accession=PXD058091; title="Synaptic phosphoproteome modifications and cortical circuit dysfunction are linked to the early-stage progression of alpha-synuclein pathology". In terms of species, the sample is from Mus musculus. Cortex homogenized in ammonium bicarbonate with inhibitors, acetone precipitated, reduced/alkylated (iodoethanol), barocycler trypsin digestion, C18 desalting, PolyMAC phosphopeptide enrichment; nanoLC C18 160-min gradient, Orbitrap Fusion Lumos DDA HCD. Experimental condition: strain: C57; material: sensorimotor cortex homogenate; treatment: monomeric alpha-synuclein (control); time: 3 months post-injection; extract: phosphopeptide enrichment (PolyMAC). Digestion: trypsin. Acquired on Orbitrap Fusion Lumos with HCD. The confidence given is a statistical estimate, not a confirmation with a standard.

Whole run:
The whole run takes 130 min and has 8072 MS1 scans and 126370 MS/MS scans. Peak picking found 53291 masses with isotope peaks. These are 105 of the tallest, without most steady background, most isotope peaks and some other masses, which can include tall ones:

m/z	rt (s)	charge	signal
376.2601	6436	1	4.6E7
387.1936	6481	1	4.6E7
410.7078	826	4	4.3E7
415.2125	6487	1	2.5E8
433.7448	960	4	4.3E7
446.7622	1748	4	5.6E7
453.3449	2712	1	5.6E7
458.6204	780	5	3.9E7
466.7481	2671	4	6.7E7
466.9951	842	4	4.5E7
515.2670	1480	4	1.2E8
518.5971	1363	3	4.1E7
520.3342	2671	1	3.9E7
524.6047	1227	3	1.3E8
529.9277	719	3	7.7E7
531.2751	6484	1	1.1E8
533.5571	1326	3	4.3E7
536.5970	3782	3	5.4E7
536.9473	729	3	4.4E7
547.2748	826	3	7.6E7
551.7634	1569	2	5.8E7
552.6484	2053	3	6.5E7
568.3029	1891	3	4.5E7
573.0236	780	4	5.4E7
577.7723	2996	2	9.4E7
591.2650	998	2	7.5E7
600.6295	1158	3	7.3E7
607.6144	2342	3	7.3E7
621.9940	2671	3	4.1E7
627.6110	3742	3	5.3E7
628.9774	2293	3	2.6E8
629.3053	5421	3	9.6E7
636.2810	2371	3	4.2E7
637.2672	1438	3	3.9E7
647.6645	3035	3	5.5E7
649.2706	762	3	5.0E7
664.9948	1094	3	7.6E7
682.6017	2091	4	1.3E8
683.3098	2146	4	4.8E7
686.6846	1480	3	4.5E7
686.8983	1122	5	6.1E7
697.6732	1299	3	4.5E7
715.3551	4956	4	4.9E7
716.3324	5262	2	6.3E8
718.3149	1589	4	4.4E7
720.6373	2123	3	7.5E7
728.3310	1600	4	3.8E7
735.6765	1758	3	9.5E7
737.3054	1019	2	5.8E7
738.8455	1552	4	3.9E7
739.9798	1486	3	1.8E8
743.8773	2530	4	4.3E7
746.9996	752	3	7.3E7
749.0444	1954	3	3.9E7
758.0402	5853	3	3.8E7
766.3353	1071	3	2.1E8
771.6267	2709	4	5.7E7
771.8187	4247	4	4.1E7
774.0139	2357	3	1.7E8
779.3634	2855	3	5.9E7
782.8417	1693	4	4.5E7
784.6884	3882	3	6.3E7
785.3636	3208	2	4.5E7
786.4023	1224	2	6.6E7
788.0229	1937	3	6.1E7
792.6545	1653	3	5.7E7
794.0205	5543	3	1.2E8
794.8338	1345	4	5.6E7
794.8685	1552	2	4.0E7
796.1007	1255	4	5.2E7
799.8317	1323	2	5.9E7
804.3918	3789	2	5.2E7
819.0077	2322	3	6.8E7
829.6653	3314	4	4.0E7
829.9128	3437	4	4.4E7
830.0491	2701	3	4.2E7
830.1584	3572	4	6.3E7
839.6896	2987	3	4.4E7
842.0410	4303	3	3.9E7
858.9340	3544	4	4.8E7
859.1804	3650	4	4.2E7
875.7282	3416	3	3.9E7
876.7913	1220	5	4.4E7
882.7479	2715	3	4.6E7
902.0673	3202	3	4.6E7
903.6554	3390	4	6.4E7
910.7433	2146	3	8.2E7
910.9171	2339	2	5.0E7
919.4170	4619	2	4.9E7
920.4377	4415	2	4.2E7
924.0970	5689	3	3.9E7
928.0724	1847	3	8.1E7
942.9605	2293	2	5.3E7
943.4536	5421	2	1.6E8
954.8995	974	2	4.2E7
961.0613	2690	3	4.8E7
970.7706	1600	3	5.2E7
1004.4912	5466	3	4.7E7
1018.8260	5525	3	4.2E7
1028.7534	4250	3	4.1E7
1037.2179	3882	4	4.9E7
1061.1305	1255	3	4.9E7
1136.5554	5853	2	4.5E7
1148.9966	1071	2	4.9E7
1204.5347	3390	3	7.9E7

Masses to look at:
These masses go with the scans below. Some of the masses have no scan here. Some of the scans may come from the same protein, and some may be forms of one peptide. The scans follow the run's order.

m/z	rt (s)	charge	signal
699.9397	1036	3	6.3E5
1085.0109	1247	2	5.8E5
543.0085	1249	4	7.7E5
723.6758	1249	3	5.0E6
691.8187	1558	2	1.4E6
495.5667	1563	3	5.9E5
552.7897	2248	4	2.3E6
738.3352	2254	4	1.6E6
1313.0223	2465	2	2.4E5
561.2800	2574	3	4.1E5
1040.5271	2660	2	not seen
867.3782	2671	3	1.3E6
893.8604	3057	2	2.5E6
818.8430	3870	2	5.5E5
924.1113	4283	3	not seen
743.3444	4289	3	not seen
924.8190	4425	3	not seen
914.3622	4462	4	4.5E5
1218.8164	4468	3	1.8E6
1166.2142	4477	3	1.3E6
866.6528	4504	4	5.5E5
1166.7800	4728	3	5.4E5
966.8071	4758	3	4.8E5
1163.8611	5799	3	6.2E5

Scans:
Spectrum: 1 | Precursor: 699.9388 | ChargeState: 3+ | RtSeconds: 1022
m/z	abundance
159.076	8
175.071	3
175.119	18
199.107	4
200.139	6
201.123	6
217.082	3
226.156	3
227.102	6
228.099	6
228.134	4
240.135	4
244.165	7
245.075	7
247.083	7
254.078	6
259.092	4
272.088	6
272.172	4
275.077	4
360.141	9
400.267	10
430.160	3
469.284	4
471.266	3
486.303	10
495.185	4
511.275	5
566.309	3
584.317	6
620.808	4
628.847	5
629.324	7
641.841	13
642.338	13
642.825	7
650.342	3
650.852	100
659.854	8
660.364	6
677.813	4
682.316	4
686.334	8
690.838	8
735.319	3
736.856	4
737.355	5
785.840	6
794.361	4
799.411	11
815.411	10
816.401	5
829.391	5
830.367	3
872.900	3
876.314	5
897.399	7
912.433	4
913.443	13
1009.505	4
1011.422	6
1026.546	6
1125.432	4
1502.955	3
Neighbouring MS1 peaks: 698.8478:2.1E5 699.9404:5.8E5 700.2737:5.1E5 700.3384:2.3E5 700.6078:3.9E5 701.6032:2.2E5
Ranking: {"SAS(+79.97)SDTSEELNSQDS(+79.97)PKR": 0.65, "SASS(+79.97)DTSEELNSQDS(+79.97)PKR": 0.25, "S(+79.97)ASSDTSEELNSQDS(+79.97)PKR": 0.05}
Annotated peaks, assuming the first:
| m/z | ion |
|---|---|
| 175.12 | y1 |
| 913.44 | y8-H3PO4 |
| 799.41 | y7-H3PO4 |
| 400.27 | y3 |
| 159.08 | b2 |
| 686.33 | y12-H3PO4++ |
| 228.10 | b3-H3PO4 |
| 1011.42 | y8 |
| 785.84 | y13++ |
| 584.32 | y5-H3PO4 |
| 1026.55 | y9-H3PO4 |
| 876.31 | b9-H3PO4 |
| 737.36 | y13-H3PO4++ M+1 |
| 736.86 | y13-H3PO4++ |
| 469.28 | y4-H3PO4 |
| 794.36 | y14-H3PO4++ |
| 735.32 | y12++ |
| 430.16 | b5-H3PO4 |

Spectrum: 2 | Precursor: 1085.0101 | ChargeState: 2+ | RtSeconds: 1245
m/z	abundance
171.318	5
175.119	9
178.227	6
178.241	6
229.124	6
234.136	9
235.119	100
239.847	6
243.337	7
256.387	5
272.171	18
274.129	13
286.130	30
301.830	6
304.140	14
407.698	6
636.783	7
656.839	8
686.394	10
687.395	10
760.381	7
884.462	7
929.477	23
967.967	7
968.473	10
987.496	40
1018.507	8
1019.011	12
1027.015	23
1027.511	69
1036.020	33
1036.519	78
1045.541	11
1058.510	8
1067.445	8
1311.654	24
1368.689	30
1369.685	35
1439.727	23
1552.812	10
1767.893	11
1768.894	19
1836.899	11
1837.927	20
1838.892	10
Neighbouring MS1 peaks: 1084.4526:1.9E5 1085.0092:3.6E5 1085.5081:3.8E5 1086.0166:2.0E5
Ranking: {"HPS(+79.97)SQLAGPGVEGGEGTQKPR": 0.95}
Annotated peaks:
| m/z | ion |
|---|---|
| 235.12 | b2 |
| 1036.52 | precursor-H3PO4++ M+1 |
| 1369.69 | y14 M+1 |
| 1036.02 | precursor-H3PO4++ |
| 1368.69 | y14 |
| 1311.65 | y13 |
| 1439.73 | y15 |
| 929.48 | y9 |
| 1768.89 | y18 M+1 |
| 272.17 | y2 |
| 304.14 | b3-H3PO4 |
| 1836.90 | y19-H3PO4 |
| 1767.89 | y18 |
| 968.47 | y19++ M+1 |
| 1552.81 | y16 |
| 686.39 | y6 |
| 175.12 | y1 |
| 1058.51 | y10 |
| 884.46 | y18++ |
| 760.38 | b8-H3PO4 |
| 967.97 | y19++ |

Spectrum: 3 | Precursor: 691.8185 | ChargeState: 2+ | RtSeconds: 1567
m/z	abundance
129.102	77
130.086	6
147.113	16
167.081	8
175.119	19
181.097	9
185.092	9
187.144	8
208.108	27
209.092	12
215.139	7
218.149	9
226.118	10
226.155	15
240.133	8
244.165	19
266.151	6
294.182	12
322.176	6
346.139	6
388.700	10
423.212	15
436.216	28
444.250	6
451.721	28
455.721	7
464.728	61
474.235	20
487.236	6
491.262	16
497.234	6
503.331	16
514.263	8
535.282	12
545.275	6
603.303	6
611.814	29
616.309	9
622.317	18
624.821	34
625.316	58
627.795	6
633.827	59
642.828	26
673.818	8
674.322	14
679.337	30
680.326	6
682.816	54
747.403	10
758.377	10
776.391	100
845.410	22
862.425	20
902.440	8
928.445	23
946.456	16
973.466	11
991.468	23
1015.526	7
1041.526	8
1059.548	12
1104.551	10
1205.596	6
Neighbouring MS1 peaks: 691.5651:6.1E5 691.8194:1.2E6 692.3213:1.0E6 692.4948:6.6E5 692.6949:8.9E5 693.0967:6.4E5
Ranking: {"QPLTS(+79.97)PGSVSSSR": 0.99}
Annotated peaks:
| m/z | ion |
|---|---|
| 776.39 | y8 |
| 682.82 | precursor-H2O++ |
| 679.34 | y7 |
| 436.22 | y4 |
| 208.11 | b2-H2O |
| 642.83 | precursor-H3PO4++ |
| 845.41 | y9-H3PO4 |
| 175.12 | y1 |
| 622.32 | y6 |
| 946.46 | y10-H3PO4 |
| 423.21 | y9-H3PO4++ |
| 1059.55 | y11-H3PO4 |
| 209.09 | b2-NH3 |
| 535.28 | y5 |
| 226.12 | b2 |
| 388.70 | y8++ |
| 758.38 | y8-H2O |
| 627.80 | y12++ |
| 322.18 | b3-NH3 |

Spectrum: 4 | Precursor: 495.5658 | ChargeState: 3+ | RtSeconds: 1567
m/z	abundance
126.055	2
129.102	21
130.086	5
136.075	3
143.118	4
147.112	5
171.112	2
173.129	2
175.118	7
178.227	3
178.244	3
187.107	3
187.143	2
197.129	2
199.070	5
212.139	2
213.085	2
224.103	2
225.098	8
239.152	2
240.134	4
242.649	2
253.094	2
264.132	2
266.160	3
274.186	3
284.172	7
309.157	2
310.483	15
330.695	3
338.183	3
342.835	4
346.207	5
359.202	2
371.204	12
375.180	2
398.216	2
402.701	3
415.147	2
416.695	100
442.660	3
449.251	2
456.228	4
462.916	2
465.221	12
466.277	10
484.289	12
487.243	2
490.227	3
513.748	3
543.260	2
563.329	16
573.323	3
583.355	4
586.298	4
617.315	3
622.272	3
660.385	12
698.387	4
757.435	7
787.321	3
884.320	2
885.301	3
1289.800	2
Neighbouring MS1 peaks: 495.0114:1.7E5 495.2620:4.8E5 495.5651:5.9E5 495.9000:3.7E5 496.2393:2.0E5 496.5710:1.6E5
Ranking: {"QKS(+79.97)FSEDVISHK": 0.60, "QKSFS(+79.97)EDVISHK": 0.40}
Annotated peaks, assuming the first:
| m/z | ion |
|---|---|
| 129.10 | y1-H2O |
| 484.29 | y4 |
| 371.20 | y3 |
| 466.28 | y4-H2O |
| 284.17 | y2 |
| 147.11 | y1 |
| 130.09 | y1-NH3 |
| 698.39 | y6 |
| 240.13 | b2-NH3 |
| 583.36 | y5 |
| 885.30 | b7-NH3 |
| 266.16 | y2-H2O |
| 442.66 | b7-H2O++ |
| 884.32 | b7-H2O |
| 242.65 | y4++ |
| 239.15 | b2-H2O |

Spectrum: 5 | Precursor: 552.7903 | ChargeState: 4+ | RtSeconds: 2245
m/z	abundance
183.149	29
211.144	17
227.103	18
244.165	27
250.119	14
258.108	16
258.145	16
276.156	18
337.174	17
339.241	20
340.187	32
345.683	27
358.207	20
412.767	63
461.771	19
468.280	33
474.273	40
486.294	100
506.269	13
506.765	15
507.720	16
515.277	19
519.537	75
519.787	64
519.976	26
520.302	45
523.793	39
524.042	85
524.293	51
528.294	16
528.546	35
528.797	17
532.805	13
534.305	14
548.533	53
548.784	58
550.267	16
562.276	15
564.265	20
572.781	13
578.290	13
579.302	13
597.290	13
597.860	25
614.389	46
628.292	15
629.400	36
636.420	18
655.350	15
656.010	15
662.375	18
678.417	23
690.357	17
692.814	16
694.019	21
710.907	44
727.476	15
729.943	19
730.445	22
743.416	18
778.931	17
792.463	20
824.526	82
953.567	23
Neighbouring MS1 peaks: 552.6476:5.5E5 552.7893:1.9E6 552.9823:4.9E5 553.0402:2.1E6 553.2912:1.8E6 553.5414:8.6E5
Ranking: {"KNYKSS(+79.97)PEIQEPIKPLEK": 0.70, "KNYKS(+79.97)SPEIQEPIKPLEK": 0.25}
Annotated peaks, assuming the first:
| m/z | ion |
|---|---|
| 486.29 | y4 |
| 824.53 | y7 |
| 412.77 | y7++ |
| 548.78 | precursor-NH3++++ M+1 |
| 548.53 | precursor-NH3++++ |
| 614.39 | y5 |
| 710.91 | y12++ |
| 474.27 | y12+++ |
| 528.55 | precursor-H3PO4++++ M+1 |
| 468.28 | y4-H2O |
| 340.19 | internal-PEI |
| 183.15 | internal-PI-CO |
| 345.68 | b6-H3PO4++ |
| 597.86 | y10++ |
| 953.57 | y8 |
| 678.42 | internal-PIKPLE |
| 694.02 | y17+++ |
| 564.27 | b9++ |
| 339.24 | internal-PIK |
| 515.28 | b9-H3PO4++ |
| 227.10 | internal-PE |
| 276.16 | y2 |
| 662.38 | y11++ |
| 528.80 | precursor-H3PO4++++ M+2 |
| 211.14 | internal-PI |
| 690.36 | b6-H3PO4 |
| 258.11 | internal-QE |
| 528.29 | precursor-H3PO4++++ |
| 692.81 | b11++ |
| 507.72 | b8++ |
| 258.15 | y2-H2O |
| 628.29 | b10++ |
| 727.48 | y6 |
| 656.01 | y16+++ |
| 534.31 | b4 |
| 597.29 | internal-PEIQE |
| 532.81 | y9-NH3++ |
| 579.30 | b10-H3PO4++ |

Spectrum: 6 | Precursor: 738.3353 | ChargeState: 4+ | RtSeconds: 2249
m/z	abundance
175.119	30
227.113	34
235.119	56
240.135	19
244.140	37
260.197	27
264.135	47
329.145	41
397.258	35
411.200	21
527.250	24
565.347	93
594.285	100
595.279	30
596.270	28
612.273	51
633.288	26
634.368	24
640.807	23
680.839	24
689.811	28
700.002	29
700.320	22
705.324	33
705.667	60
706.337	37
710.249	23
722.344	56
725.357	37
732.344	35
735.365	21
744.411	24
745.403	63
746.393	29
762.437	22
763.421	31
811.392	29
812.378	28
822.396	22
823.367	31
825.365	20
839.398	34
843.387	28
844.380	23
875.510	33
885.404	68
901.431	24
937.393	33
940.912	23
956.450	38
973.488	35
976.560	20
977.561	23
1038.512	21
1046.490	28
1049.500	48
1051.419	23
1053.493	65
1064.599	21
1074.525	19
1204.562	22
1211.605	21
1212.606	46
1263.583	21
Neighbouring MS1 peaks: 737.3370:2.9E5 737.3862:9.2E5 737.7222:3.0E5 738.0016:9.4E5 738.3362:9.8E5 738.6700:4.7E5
Ranking: {"HPGDAPVLNHPS(+79.97)PPGSQEPAYQGSTSSR": 0.80, "HPGDAPVLNHPSPPGS(+79.97)QEPAYQGSTSSR": 0.05}
Annotated peaks, assuming the first:
| m/z | ion |
|---|---|
| 594.29 | y6 |
| 885.40 | y8 |
| 1053.49 | y10 |
| 722.34 | y7 |
| 235.12 | b2 |
| 956.45 | y9 |
| 244.14 | y2-H2O |
| 705.32 | y7-NH3 |
| 175.12 | y1 |
| 596.27 | internal-PPGSQE |
| 633.29 | b18+++ |
| 527.25 | y10++ |
| 940.91 | b18-NH3++ |
| 700.32 | b13++ |
| 1038.51 | b10 |
| 1263.58 | y24-H2O++ |

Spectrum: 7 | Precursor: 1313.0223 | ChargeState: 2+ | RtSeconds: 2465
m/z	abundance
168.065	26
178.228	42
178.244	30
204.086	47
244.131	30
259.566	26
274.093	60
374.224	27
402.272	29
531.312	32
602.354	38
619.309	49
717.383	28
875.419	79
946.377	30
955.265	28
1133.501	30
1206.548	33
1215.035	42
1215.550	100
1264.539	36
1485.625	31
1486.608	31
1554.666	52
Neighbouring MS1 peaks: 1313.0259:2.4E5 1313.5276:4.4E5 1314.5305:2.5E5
Ranking: {"FIDKDQQPS(+79.97)GS(+79.97)EGEDDDAEAALK": 0.90}
Annotated peaks:
| m/z | ion |
|---|---|
| 875.42 | b7 |
| 619.31 | b5 |
| 602.35 | y6 |
| 531.31 | y5 |
| 1133.50 | y11 |
| 402.27 | y4 |
| 717.38 | y7 |

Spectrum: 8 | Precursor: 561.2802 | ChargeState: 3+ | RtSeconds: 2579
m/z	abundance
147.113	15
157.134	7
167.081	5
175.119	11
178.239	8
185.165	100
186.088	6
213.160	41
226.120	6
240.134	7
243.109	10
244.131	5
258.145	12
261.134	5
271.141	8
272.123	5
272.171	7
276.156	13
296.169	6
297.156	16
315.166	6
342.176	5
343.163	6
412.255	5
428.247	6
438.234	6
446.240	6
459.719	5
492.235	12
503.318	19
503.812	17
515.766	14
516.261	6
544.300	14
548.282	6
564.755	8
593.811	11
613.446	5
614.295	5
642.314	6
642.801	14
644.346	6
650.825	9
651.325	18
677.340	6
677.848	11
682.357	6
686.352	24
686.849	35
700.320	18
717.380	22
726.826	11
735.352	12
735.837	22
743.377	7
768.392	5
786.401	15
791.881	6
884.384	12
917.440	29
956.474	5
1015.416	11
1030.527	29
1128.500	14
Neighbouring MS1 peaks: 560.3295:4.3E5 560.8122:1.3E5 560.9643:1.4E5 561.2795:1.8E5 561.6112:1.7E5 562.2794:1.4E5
Ranking: {"VLANGVLMS(+79.97)PKSEEK": 0.99}
Annotated peaks:
| m/z | ion |
|---|---|
| 185.17 | a2 |
| 213.16 | b2 |
| 686.85 | y13-H3PO4++ M+1 |
| 917.44 | y8-H3PO4 |
| 1030.53 | y9-H3PO4 |
| 686.35 | y13-H3PO4++ |
| 717.38 | y6 |
| 147.11 | y1 |
| 786.40 | y7-H3PO4 |
| 642.80 | y11++ |
| 1128.50 | y9 |
| 515.77 | y9-H3PO4++ |
| 276.16 | y2 |
| 492.24 | y4 |
| 884.38 | y7 |
| 258.15 | y2-H2O |
| 735.35 | y13++ |
| 593.81 | y11-H3PO4++ |
| 1015.42 | y8 |
| 726.83 | y13-NH3++ |
| 243.11 | internal-ANG |
| 650.83 | y12-H3PO4++ |
| 564.76 | y9++ |
| 271.14 | internal-NGV |
| 186.09 | internal-AN |
| 438.23 | b5-NH3 |
| 791.88 | y14++ |
| 342.18 | internal-ANGV |
| 614.30 | y10++ |

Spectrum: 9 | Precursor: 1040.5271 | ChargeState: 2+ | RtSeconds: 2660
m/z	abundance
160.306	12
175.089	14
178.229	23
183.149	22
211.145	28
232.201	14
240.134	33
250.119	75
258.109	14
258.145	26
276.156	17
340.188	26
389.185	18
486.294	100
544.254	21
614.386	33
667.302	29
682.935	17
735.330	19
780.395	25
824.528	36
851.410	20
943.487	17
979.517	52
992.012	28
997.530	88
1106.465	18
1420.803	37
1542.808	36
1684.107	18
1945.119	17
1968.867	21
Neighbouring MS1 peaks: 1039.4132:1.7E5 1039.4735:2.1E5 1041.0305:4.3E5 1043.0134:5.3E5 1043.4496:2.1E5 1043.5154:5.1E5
Ranking: {"NYKSS(+79.97)PEIQEPIKPLEK": 0.50, "NYKS(+79.97)SPEIQEPIKPLEK": 0.30, "NY(+79.97)KSSPEIQEPIKPLEK": 0.10}
Annotated peaks, assuming the first:
| m/z | ion |
|---|---|
| 486.29 | y4 |
| 250.12 | a2 |
| 1420.80 | y12 |
| 824.53 | y7 |
| 614.39 | y5 |
| 258.15 | y2-H2O |
| 340.19 | internal-PEI |
| 389.19 | b3-NH3 |
| 276.16 | y2 |

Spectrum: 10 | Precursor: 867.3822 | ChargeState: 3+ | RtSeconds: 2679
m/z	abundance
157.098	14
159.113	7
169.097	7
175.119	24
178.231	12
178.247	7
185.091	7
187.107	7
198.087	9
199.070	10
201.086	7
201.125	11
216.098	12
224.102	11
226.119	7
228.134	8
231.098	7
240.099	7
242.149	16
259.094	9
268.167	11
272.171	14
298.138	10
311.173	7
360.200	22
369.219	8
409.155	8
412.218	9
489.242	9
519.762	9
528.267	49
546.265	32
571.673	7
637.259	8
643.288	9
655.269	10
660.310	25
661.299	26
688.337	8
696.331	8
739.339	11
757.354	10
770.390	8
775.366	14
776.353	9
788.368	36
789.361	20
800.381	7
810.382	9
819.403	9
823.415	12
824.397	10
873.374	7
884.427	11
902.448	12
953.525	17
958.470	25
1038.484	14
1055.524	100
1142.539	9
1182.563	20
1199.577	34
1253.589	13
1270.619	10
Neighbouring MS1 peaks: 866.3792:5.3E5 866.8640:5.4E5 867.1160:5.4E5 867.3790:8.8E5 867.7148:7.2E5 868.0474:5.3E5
Ranking: {"LQSTEFS(+79.97)PSGSEAGSPGLQNGEGQR": 0.50, "LQS(+79.97)TEFSPSGSEAGSPGLQNGEGQR": 0.25, "LQSTEFSPS(+79.97)GSEAGSPGLQNGEGQR": 0.10, "LQSTEFSPSGS(+79.97)EAGSPGLQNGEGQR": 0.05}
Annotated peaks, assuming the first:
| m/z | ion |
|---|---|
| 1055.52 | y10 |
| 528.27 | y10++ |
| 788.37 | y7 |
| 1199.58 | y12 |
| 546.27 | y5 |
| 660.31 | y6 |
| 958.47 | y9 |
| 175.12 | y1 |
| 360.20 | y3 |
| 1182.56 | y12-NH3 |
| 242.15 | b2 |
| 1038.48 | y10-NH3 |
| 775.37 | b7-H3PO4 |
| 157.10 | internal-PS-CO |
| 1253.59 | y13-NH3 |
| 216.10 | internal-QS |
| 884.43 | y8-NH3 |
| 268.17 | internal-PGL |
| 1270.62 | y13 |
| 412.22 | b4-H2O |
| 643.29 | y6-NH3 |
| 198.09 | internal-QS-H2O |
| 489.24 | y4 |
| 1142.54 | y11 |
| 688.34 | b6-H2O |
| 311.17 | b3-H2O |
| 201.09 | internal-EA |
| 231.10 | internal-TE |
| 185.09 | internal-PS |

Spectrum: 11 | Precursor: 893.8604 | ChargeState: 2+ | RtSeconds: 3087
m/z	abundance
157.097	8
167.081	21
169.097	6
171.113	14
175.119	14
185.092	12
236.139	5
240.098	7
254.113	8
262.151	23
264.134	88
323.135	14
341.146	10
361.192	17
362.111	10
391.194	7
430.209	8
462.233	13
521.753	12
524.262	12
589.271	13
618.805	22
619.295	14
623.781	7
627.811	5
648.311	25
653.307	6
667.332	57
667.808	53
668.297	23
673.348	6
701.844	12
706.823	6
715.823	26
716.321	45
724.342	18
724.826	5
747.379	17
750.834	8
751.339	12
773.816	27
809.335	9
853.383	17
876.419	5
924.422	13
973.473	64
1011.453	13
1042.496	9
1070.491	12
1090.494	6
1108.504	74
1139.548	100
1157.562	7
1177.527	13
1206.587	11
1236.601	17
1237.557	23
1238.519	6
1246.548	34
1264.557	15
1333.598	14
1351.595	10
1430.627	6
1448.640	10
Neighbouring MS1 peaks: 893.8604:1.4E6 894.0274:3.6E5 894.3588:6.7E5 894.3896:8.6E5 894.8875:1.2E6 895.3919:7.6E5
Ranking: {"STS(+79.97)PPPS(+79.97)PEVWAESR": 0.85, "S(+79.97)TSPPPS(+79.97)PEVWAESR": 0.10}
Annotated peaks, assuming the first:
| m/z | ion |
|---|---|
| 1139.55 | y10-H3PO4 |
| 973.47 | y8 |
| 667.33 | y12-H3PO4++ |
| 716.32 | y12++ |
| 648.31 | y5 |
| 262.15 | y2 |
| 618.81 | y11-H3PO4++ |
| 747.38 | y6 |
| 1236.60 | y11-H3PO4 |
| 175.12 | y1 |
| 462.23 | y4 |
| 521.75 | y9-H3PO4++ |
| 751.34 | y13-H3PO4++ M+1 |
| 362.11 | internal-S(+79.97)PP |
| 1042.50 | y9-H3PO4 |
| 750.83 | y13-H3PO4++ |
| 391.19 | y3 |
| 876.42 | y7 |

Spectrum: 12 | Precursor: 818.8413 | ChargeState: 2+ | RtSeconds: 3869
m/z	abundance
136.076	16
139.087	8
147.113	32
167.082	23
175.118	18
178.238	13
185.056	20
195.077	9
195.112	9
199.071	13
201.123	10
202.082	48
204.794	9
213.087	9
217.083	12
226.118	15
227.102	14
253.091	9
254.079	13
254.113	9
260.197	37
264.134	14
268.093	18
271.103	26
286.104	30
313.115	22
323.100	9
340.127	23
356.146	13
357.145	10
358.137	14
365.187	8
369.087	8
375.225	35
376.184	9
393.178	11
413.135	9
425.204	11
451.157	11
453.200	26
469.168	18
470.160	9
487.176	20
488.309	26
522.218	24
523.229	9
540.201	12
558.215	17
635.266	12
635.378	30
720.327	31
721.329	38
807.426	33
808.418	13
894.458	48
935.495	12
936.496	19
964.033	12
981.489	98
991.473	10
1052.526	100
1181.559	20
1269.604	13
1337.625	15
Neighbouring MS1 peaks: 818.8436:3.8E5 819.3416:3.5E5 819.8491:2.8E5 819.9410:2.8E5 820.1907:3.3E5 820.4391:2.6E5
Ranking: {"SNS(+79.97)SEASSGDFLDLK": 0.90, "SNSS(+79.97)EASSGDFLDLK": 0.05}
Annotated peaks, assuming the first:
| m/z | ion |
|---|---|
| 1052.53 | y10 |
| 981.49 | y9 |
| 202.08 | b2 |
| 894.46 | y8 |
| 260.20 | y2 |
| 375.23 | y3 |
| 807.43 | y7 |
| 147.11 | y1 |
| 635.38 | y5 |
| 488.31 | y4 |
| 271.10 | b3-H3PO4 |
| 185.06 | b2-NH3 |
| 487.18 | b5-H3PO4 |
| 558.22 | b6-H3PO4 |
| 1337.63 | y13-H3PO4 |
| 358.14 | b4-H3PO4 |
| 199.07 | internal-SE-H2O |
| 217.08 | internal-SE |
| 376.18 | internal-DFL |

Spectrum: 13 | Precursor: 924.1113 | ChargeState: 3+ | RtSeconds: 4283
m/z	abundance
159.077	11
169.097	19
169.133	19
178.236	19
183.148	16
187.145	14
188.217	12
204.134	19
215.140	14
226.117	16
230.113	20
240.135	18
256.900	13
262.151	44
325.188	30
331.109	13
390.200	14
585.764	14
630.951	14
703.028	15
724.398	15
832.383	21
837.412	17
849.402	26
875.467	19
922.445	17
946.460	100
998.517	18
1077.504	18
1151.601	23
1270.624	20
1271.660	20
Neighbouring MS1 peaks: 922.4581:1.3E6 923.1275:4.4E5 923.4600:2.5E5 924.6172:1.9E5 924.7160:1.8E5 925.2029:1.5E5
Ranking: {"ASS(+79.97)LNFLNKSVEEPVQPGGTGLSDSR picked at isotope +1": 0.30, "ASSLNFLNKS(+79.97)VEEPVQPGGTGLSDSR picked at isotope +1": 0.25, "something else": 0.45}
Annotated peaks, assuming the first:
| m/z | ion |
|---|---|
| 946.46 | y10 |
| 262.15 | y2 |
| 325.19 | internal-PVQ |
| 849.40 | y9 |
| 832.38 | y9-NH3 |
| 1270.62 | y13 |
| 159.08 | b2 |

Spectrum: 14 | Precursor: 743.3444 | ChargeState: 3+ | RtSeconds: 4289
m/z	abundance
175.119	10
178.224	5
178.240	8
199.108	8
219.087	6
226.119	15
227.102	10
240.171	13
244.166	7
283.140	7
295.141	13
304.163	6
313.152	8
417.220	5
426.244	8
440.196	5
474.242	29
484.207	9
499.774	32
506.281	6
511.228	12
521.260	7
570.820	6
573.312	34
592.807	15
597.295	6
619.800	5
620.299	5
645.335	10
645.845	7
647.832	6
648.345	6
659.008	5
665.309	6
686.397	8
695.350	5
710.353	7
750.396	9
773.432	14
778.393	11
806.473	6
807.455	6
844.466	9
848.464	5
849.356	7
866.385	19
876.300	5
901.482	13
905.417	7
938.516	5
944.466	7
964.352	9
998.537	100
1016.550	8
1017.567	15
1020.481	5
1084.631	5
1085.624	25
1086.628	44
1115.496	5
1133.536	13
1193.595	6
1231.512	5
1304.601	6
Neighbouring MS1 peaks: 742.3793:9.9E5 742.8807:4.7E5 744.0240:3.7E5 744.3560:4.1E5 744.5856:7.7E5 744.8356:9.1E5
Ranking: {"(-17.03)-QSGT(+79.97)PPGM(+15.99)GAPGIPGASIVGGAGGR": 0.70, "(-17.03)-QS(+79.97)GTPPGM(+15.99)GAPGIPGASIVGGAGGR": 0.15, "something else": 0.15}
Annotated peaks, assuming the first:
| m/z | ion |
|---|---|
| 998.54 | y12 |
| 573.31 | y7 |
| 499.77 | y12++ |
| 474.24 | y6 |
| 226.12 | internal-GAP |
| 773.43 | y9 |
| 901.48 | y11 |
| 175.12 | y1 |
| 844.47 | y10 |
| 313.15 | internal-PGAS |
| 686.40 | y8 |
| 283.14 | internal-GAPG |
| 417.22 | y5 |

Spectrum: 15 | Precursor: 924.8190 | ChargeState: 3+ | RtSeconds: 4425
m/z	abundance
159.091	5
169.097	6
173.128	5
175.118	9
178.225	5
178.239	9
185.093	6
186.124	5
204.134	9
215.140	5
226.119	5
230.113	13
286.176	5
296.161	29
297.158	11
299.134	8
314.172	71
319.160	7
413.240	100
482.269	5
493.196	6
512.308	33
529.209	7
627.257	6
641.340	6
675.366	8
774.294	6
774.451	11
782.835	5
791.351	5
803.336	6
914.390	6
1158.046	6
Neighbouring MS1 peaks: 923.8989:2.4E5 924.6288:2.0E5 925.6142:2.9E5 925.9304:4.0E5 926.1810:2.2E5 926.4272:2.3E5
Ranking: unknown

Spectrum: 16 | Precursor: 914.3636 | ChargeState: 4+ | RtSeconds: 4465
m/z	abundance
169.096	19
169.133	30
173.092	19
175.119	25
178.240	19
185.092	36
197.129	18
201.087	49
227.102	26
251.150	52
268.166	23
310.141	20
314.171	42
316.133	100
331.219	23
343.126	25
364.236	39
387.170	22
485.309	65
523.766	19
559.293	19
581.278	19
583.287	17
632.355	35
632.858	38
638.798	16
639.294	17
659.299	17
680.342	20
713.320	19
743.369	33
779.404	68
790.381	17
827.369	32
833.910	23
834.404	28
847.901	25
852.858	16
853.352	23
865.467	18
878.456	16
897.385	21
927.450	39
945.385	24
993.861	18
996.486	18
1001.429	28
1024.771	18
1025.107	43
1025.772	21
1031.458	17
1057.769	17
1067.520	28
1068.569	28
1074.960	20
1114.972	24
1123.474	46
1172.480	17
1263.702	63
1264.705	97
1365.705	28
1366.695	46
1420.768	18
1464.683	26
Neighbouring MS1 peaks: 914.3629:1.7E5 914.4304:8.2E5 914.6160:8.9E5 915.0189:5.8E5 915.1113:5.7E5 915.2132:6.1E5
Ranking: {"(+42.01)-AAMAPGGGGSGSGVNPFLS(+79.97)DS(+79.97)DEDDDEVAATEDRR": 0.85, "something else": 0.15}
Annotated peaks:
| m/z | ion |
|---|---|
| 316.13 | b3 |
| 185.09 | b2 |
| 175.12 | y1 |
| 331.22 | y2 |
| 853.35 | y15-H3PO4++ M+1 |
| 387.17 | b4 |
| 523.77 | y9++ |
| 581.28 | y10++ |
| 993.86 | y17-H3PO4++ |
| 639.29 | y11++ M+1 |
| 852.86 | y15-H3PO4++ |
| 638.80 | y11++ |

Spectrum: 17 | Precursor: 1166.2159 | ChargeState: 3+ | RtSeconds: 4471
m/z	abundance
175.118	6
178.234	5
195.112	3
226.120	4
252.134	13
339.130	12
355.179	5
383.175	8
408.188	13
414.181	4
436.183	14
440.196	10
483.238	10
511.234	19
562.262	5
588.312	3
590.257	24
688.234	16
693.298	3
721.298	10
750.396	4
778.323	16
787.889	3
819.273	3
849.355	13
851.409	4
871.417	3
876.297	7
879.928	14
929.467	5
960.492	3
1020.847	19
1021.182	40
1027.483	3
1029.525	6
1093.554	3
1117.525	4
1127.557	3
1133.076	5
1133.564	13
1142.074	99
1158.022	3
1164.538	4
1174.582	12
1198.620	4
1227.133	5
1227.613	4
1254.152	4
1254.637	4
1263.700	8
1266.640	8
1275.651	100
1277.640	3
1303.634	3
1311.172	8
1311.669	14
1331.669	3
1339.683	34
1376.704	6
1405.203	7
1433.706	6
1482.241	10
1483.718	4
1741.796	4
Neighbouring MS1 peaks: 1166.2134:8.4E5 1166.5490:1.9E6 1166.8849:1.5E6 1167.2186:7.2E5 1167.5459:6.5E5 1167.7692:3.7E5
Ranking: {"(-17.03)-QSGT(+79.97)PPGMGAPGIPGASIVGGAGGREPSTTSGGGQLNR": 0.80, "(-17.03)-QS(+79.97)GTPPGMGAPGIPGASIVGGAGGREPSTTSGGGQLNR": 0.10}
Annotated peaks, assuming the first:
| m/z | ion |
|---|---|
| 1275.65 | y28++ |
| 1142.07 | y25++ |
| 1339.68 | y30++ |
| 590.26 | b7-H3PO4 |
| 511.23 | internal-PPGMGA |
| 688.23 | b7 |
| 778.32 | b9-H3PO4 |
| 1311.67 | y29++ M+1 |
| 436.18 | b5-H3PO4 |
| 879.93 | y19++ |
| 849.36 | b10-H3PO4 |
| 252.13 | internal-PPG |
| 1133.56 | precursor-H3PO4+++ |
| 1174.58 | y12 |
| 339.13 | b4-H3PO4 |
| 721.30 | b8-H3PO4 |
| 440.20 | internal-PPGMG |
| 1482.24 | y33++ |
| 1266.64 | y28-H2O++ |
| 383.18 | internal-PPGM |
| 1311.17 | y29++ |
| 1405.20 | y31++ |
| 876.30 | b9 |
| 175.12 | y1 |
| 1433.71 | y32++ |
| 1029.53 | y22++ |
| 1227.13 | y27++ |
| 929.47 | y20++ |
| 1133.08 | y25-H2O++ |
| 851.41 | y18++ |
| 1198.62 | y26++ |
| 414.18 | internal-PGMGA |
| 226.12 | internal-GAP |
| 819.27 | b8 |
| 195.11 | internal-PP |
| 1303.63 | y13 |
| 1093.55 | y24++ |
| 871.42 | y19-NH3++ |

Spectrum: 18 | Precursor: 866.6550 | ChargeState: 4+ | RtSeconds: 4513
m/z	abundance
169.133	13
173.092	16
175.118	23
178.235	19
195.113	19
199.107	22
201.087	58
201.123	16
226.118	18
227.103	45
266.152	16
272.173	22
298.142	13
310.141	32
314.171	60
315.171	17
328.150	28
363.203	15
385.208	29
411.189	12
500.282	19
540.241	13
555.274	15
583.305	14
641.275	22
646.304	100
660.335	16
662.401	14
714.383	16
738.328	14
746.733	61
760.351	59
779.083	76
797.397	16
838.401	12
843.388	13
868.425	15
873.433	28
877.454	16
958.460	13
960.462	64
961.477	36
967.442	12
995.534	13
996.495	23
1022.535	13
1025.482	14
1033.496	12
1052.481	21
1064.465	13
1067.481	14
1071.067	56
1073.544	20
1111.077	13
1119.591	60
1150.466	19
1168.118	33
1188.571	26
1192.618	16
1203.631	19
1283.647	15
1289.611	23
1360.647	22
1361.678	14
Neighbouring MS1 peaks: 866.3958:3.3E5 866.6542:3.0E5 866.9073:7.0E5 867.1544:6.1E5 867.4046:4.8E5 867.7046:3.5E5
Ranking: {"AELAPETTET(+79.97)PVETPETVQATDLSLNPEEGSK": 0.40, "AELAPETTETPVET(+79.97)PETVQATDLSLNPEEGSK": 0.20, "AELAPETT(+79.97)ETPVETPETVQATDLSLNPEEGSK": 0.10, "AELAPET(+79.97)TETPVETPETVQATDLSLNPEEGSK": 0.10, "something else": 0.20}
Annotated peaks, assuming the first:
| m/z | ion |
|---|---|
| 646.30 | y6 |
| 960.46 | y9 |
| 314.17 | b3 |
| 760.35 | y7 |
| 201.09 | b2 |
| 310.14 | internal-PET-H2O |
| 385.21 | b4 |
| 328.15 | internal-PET |
| 873.43 | y8 |
| 1188.57 | y11 |
| 1289.61 | y12 |
| 1360.65 | y13 |
| 1073.54 | y10 |
| 173.09 | a2 |
| 555.27 | internal-PETVQ |
| 1025.48 | b10-H3PO4 |
| 298.14 | internal-APE |

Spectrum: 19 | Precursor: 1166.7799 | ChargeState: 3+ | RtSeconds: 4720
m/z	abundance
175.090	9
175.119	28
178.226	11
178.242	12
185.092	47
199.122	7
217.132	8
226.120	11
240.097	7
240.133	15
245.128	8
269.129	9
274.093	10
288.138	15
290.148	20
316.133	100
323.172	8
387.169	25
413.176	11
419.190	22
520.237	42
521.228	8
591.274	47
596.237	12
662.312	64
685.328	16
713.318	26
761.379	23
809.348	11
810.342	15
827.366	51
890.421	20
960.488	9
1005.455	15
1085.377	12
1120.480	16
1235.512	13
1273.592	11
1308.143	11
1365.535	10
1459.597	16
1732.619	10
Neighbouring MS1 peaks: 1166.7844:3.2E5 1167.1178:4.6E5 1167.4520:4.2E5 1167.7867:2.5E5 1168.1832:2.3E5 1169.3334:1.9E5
Ranking: {"(+42.01)-AAMAPGGGGS(+79.97)GSGVNPFLSDS(+79.97)DEDDDEVAATEDR": 0.20, "(+42.01)-AAMAPGGGGS(+79.97)GSGVNPFLS(+79.97)DSDEDDDEVAATEDR": 0.20, "(+42.01)-AAMAPGGGGSGS(+79.97)GVNPFLSDS(+79.97)DEDDDEVAATEDR": 0.15, "(+42.01)-AAMAPGGGGSGS(+79.97)GVNPFLS(+79.97)DSDEDDDEVAATEDR": 0.15, "something else": 0.30}
Annotated peaks, assuming the first:
| m/z | ion |
|---|---|
| 316.13 | b3 |
| 662.31 | y6 |
| 591.27 | y5 |
| 185.09 | b2 |
| 520.24 | y4 |
| 175.12 | y1 |
| 387.17 | b4 |
| 761.38 | y7 |
| 419.19 | y3 |
| 290.15 | y2 |
| 890.42 | y8 |
| 1120.48 | y10 |
| 288.14 | a3 |
| 1005.46 | y9 |
| 1235.51 | y11 |
| 226.12 | internal-APG |
| 217.13 | internal-PF-CO |
| 245.13 | internal-PF |

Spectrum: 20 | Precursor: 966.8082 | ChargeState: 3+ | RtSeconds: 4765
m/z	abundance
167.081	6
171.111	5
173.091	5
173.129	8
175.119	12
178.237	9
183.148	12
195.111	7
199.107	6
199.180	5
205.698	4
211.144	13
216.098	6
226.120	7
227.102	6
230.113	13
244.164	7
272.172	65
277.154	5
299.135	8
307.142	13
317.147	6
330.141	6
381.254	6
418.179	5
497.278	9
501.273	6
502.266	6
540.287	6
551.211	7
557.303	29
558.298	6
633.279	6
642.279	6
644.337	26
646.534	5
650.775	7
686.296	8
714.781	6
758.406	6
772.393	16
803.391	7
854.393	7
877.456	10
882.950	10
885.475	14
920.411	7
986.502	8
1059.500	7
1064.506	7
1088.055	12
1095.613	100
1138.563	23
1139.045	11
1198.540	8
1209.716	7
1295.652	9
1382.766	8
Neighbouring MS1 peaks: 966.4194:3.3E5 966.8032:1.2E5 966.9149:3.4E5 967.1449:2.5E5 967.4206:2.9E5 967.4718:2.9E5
Ranking: {"NSQPHS(+79.97)PTSSLTAGASSLPLLQSPPSTR": 0.70, "NSQPHSPTSS(+79.97)LTAGASSLPLLQSPPSTR": 0.05, "NSQPHSPTS(+79.97)SLTAGASSLPLLQSPPSTR": 0.05, "something else": 0.20}
Annotated peaks, assuming the first:
| m/z | ion |
|---|---|
| 1095.61 | y10 |
| 557.30 | y5 |
| 644.34 | y6 |
| 772.39 | y7 |
| 885.48 | y8 |
| 230.11 | internal-TAG |
| 175.12 | y1 |
| 1382.77 | y13 |
| 216.10 | internal-GAS |
| 633.28 | b6-H3PO4 |
| 330.14 | b3 |

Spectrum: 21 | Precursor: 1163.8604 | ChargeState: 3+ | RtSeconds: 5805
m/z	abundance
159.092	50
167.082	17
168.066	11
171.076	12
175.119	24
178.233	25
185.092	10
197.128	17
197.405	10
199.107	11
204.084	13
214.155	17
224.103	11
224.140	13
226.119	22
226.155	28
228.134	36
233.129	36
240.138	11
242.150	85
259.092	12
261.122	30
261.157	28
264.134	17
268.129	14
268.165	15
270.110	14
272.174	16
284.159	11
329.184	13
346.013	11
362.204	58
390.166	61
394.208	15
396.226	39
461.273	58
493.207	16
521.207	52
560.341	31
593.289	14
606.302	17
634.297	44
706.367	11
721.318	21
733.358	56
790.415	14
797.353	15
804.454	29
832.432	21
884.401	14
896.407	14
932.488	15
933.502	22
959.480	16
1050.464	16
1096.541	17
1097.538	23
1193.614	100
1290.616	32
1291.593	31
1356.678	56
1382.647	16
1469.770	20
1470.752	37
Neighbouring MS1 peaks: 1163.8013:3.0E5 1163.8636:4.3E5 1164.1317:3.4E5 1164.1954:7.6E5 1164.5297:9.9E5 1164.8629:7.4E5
Ranking: {"LQSTEFS(+79.97)PSGSEAGS(+79.97)PGLQIYPYEMLVVTNK": 0.40, "LQSTEFS(+79.97)PS(+79.97)GSEAGSPGLQIYPYEMLVVTNK": 0.10, "LQSTEFS(+79.97)PSGS(+79.97)EAGSPGLQIYPYEMLVVTNK": 0.10, "LQST(+79.97)EFS(+79.97)PSGSEAGSPGLQIYPYEMLVVTNK": 0.05, "something else": 0.35}
Annotated peaks, assuming the first:
| m/z | ion |
|---|---|
| 1193.61 | y10 |
| 242.15 | b2 |
| 390.17 | internal-PYE |
| 362.20 | y3 |
| 461.27 | y4 |
| 733.36 | internal-PYEMLV |
| 1356.68 | y11 |
| 521.21 | internal-PYEM |
| 396.23 | internal-PGLQ |
| 560.34 | y5 |
| 804.45 | y7 |
| 261.16 | y2 |
| 933.50 | y8 |
| 1469.77 | y12 |
| 214.16 | a2 |
| 268.17 | internal-PGL |
| 790.42 | y13-H2O++ |
| 224.14 | b2-H2O |
| 329.18 | b3 |

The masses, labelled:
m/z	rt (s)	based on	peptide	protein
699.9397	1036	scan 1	SAS(+79.97)SDTSEELNSQDS(+79.97)PKR (site uncertain)	Nherf1
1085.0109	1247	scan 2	HPS(+79.97)SQLAGPGVEGGEGTQKPR	Prrt2
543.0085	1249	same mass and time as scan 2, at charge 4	HPS(+79.97)SQLAGPGVEGGEGTQKPR	Prrt2
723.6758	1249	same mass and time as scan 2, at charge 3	HPS(+79.97)SQLAGPGVEGGEGTQKPR	Prrt2
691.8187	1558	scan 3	QPLTS(+79.97)PGSVSSSR	Dmtn
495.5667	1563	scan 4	QKS(+79.97)FSEDVISHK (site uncertain)	Dst
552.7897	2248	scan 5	KNYKSS(+79.97)PEIQEPIKPLEK (site uncertain)	Relch
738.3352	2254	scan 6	HPGDAPVLNHPS(+79.97)PPGSQEPAYQGSTSSR (site uncertain)	Arhgef11
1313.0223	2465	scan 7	FIDKDQQPS(+79.97)GS(+79.97)EGEDDDAEAALK	Thumpd1
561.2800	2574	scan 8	VLANGVLMS(+79.97)PKSEEK	Lmtk3
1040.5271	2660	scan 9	NYKSS(+79.97)PEIQEPIKPLEK (site uncertain)	Relch
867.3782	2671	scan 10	LQSTEFS(+79.97)PSGSEAGSPGLQNGEGQR (site uncertain)	Dmtn
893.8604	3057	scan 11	STS(+79.97)PPPS(+79.97)PEVWAESR (site uncertain)	Dmtn
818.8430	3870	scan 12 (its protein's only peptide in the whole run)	SNS(+79.97)SEASSGDFLDLK (site uncertain)	Jpt1 (rests on one peptide)
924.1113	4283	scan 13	ASS(+79.97)LNFLNKSVEEPVQPGGTGLSDSR picked at isotope +1 (only a guess)	Klc2, if the peptide is right
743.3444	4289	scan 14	(-17.03)-QSGT(+79.97)PPGM(+15.99)GAPGIPGASIVGGAGGR (site uncertain)	Relch
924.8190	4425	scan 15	unknown	-
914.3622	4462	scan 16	(+42.01)-AAMAPGGGGSGSGVNPFLS(+79.97)DS(+79.97)DEDDDEVAATEDRR	Relch
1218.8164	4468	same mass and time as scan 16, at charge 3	(+42.01)-AAMAPGGGGSGSGVNPFLS(+79.97)DS(+79.97)DEDDDEVAATEDRR	Relch
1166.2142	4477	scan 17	(-17.03)-QSGT(+79.97)PPGMGAPGIPGASIVGGAGGREPSTTSGGGQLNR (site uncertain)	Relch
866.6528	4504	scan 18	AELAPETTET(+79.97)PVETPETVQATDLSLNPEEGSK (site uncertain)	Prrt2
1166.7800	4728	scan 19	(+42.01)-AAMAPGGGGS(+79.97)GSGVNPFLSDS(+79.97)DEDDDEVAATEDR (only a guess)	Relch, if the peptide is right
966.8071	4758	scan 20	NSQPHS(+79.97)PTSSLTAGASSLPLLQSPPSTR (uncertain)	Amot, if the peptide is right
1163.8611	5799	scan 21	LQSTEFS(+79.97)PSGSEAGS(+79.97)PGLQIYPYEMLVVTNK (only a guess)	a variant or close relative of Dmtn, if the peptide is right

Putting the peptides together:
- Scans 2 and 18: 2 peptides of Proline-rich transmembrane protein 2 (Prrt2, E9PUL5). These scans cover residues 65-96 and 252-272 of its 346 residues.
- Scans 3, 10 and 11: 3 peptides of Dematin (Dmtn, Q9WV69). These scans cover residues 7-19, 90-104 and 301-325 of its 405 residues. Scan 21 may belong here too.
- Scans 5, 9, 14, 16 and 17: 5 peptides of RAB11-binding protein RELCH (Relch, Q148V7). These scans cover residues 2-36, 140-177 and 239-256 of its 1216 residues. Scan 19 may belong here too.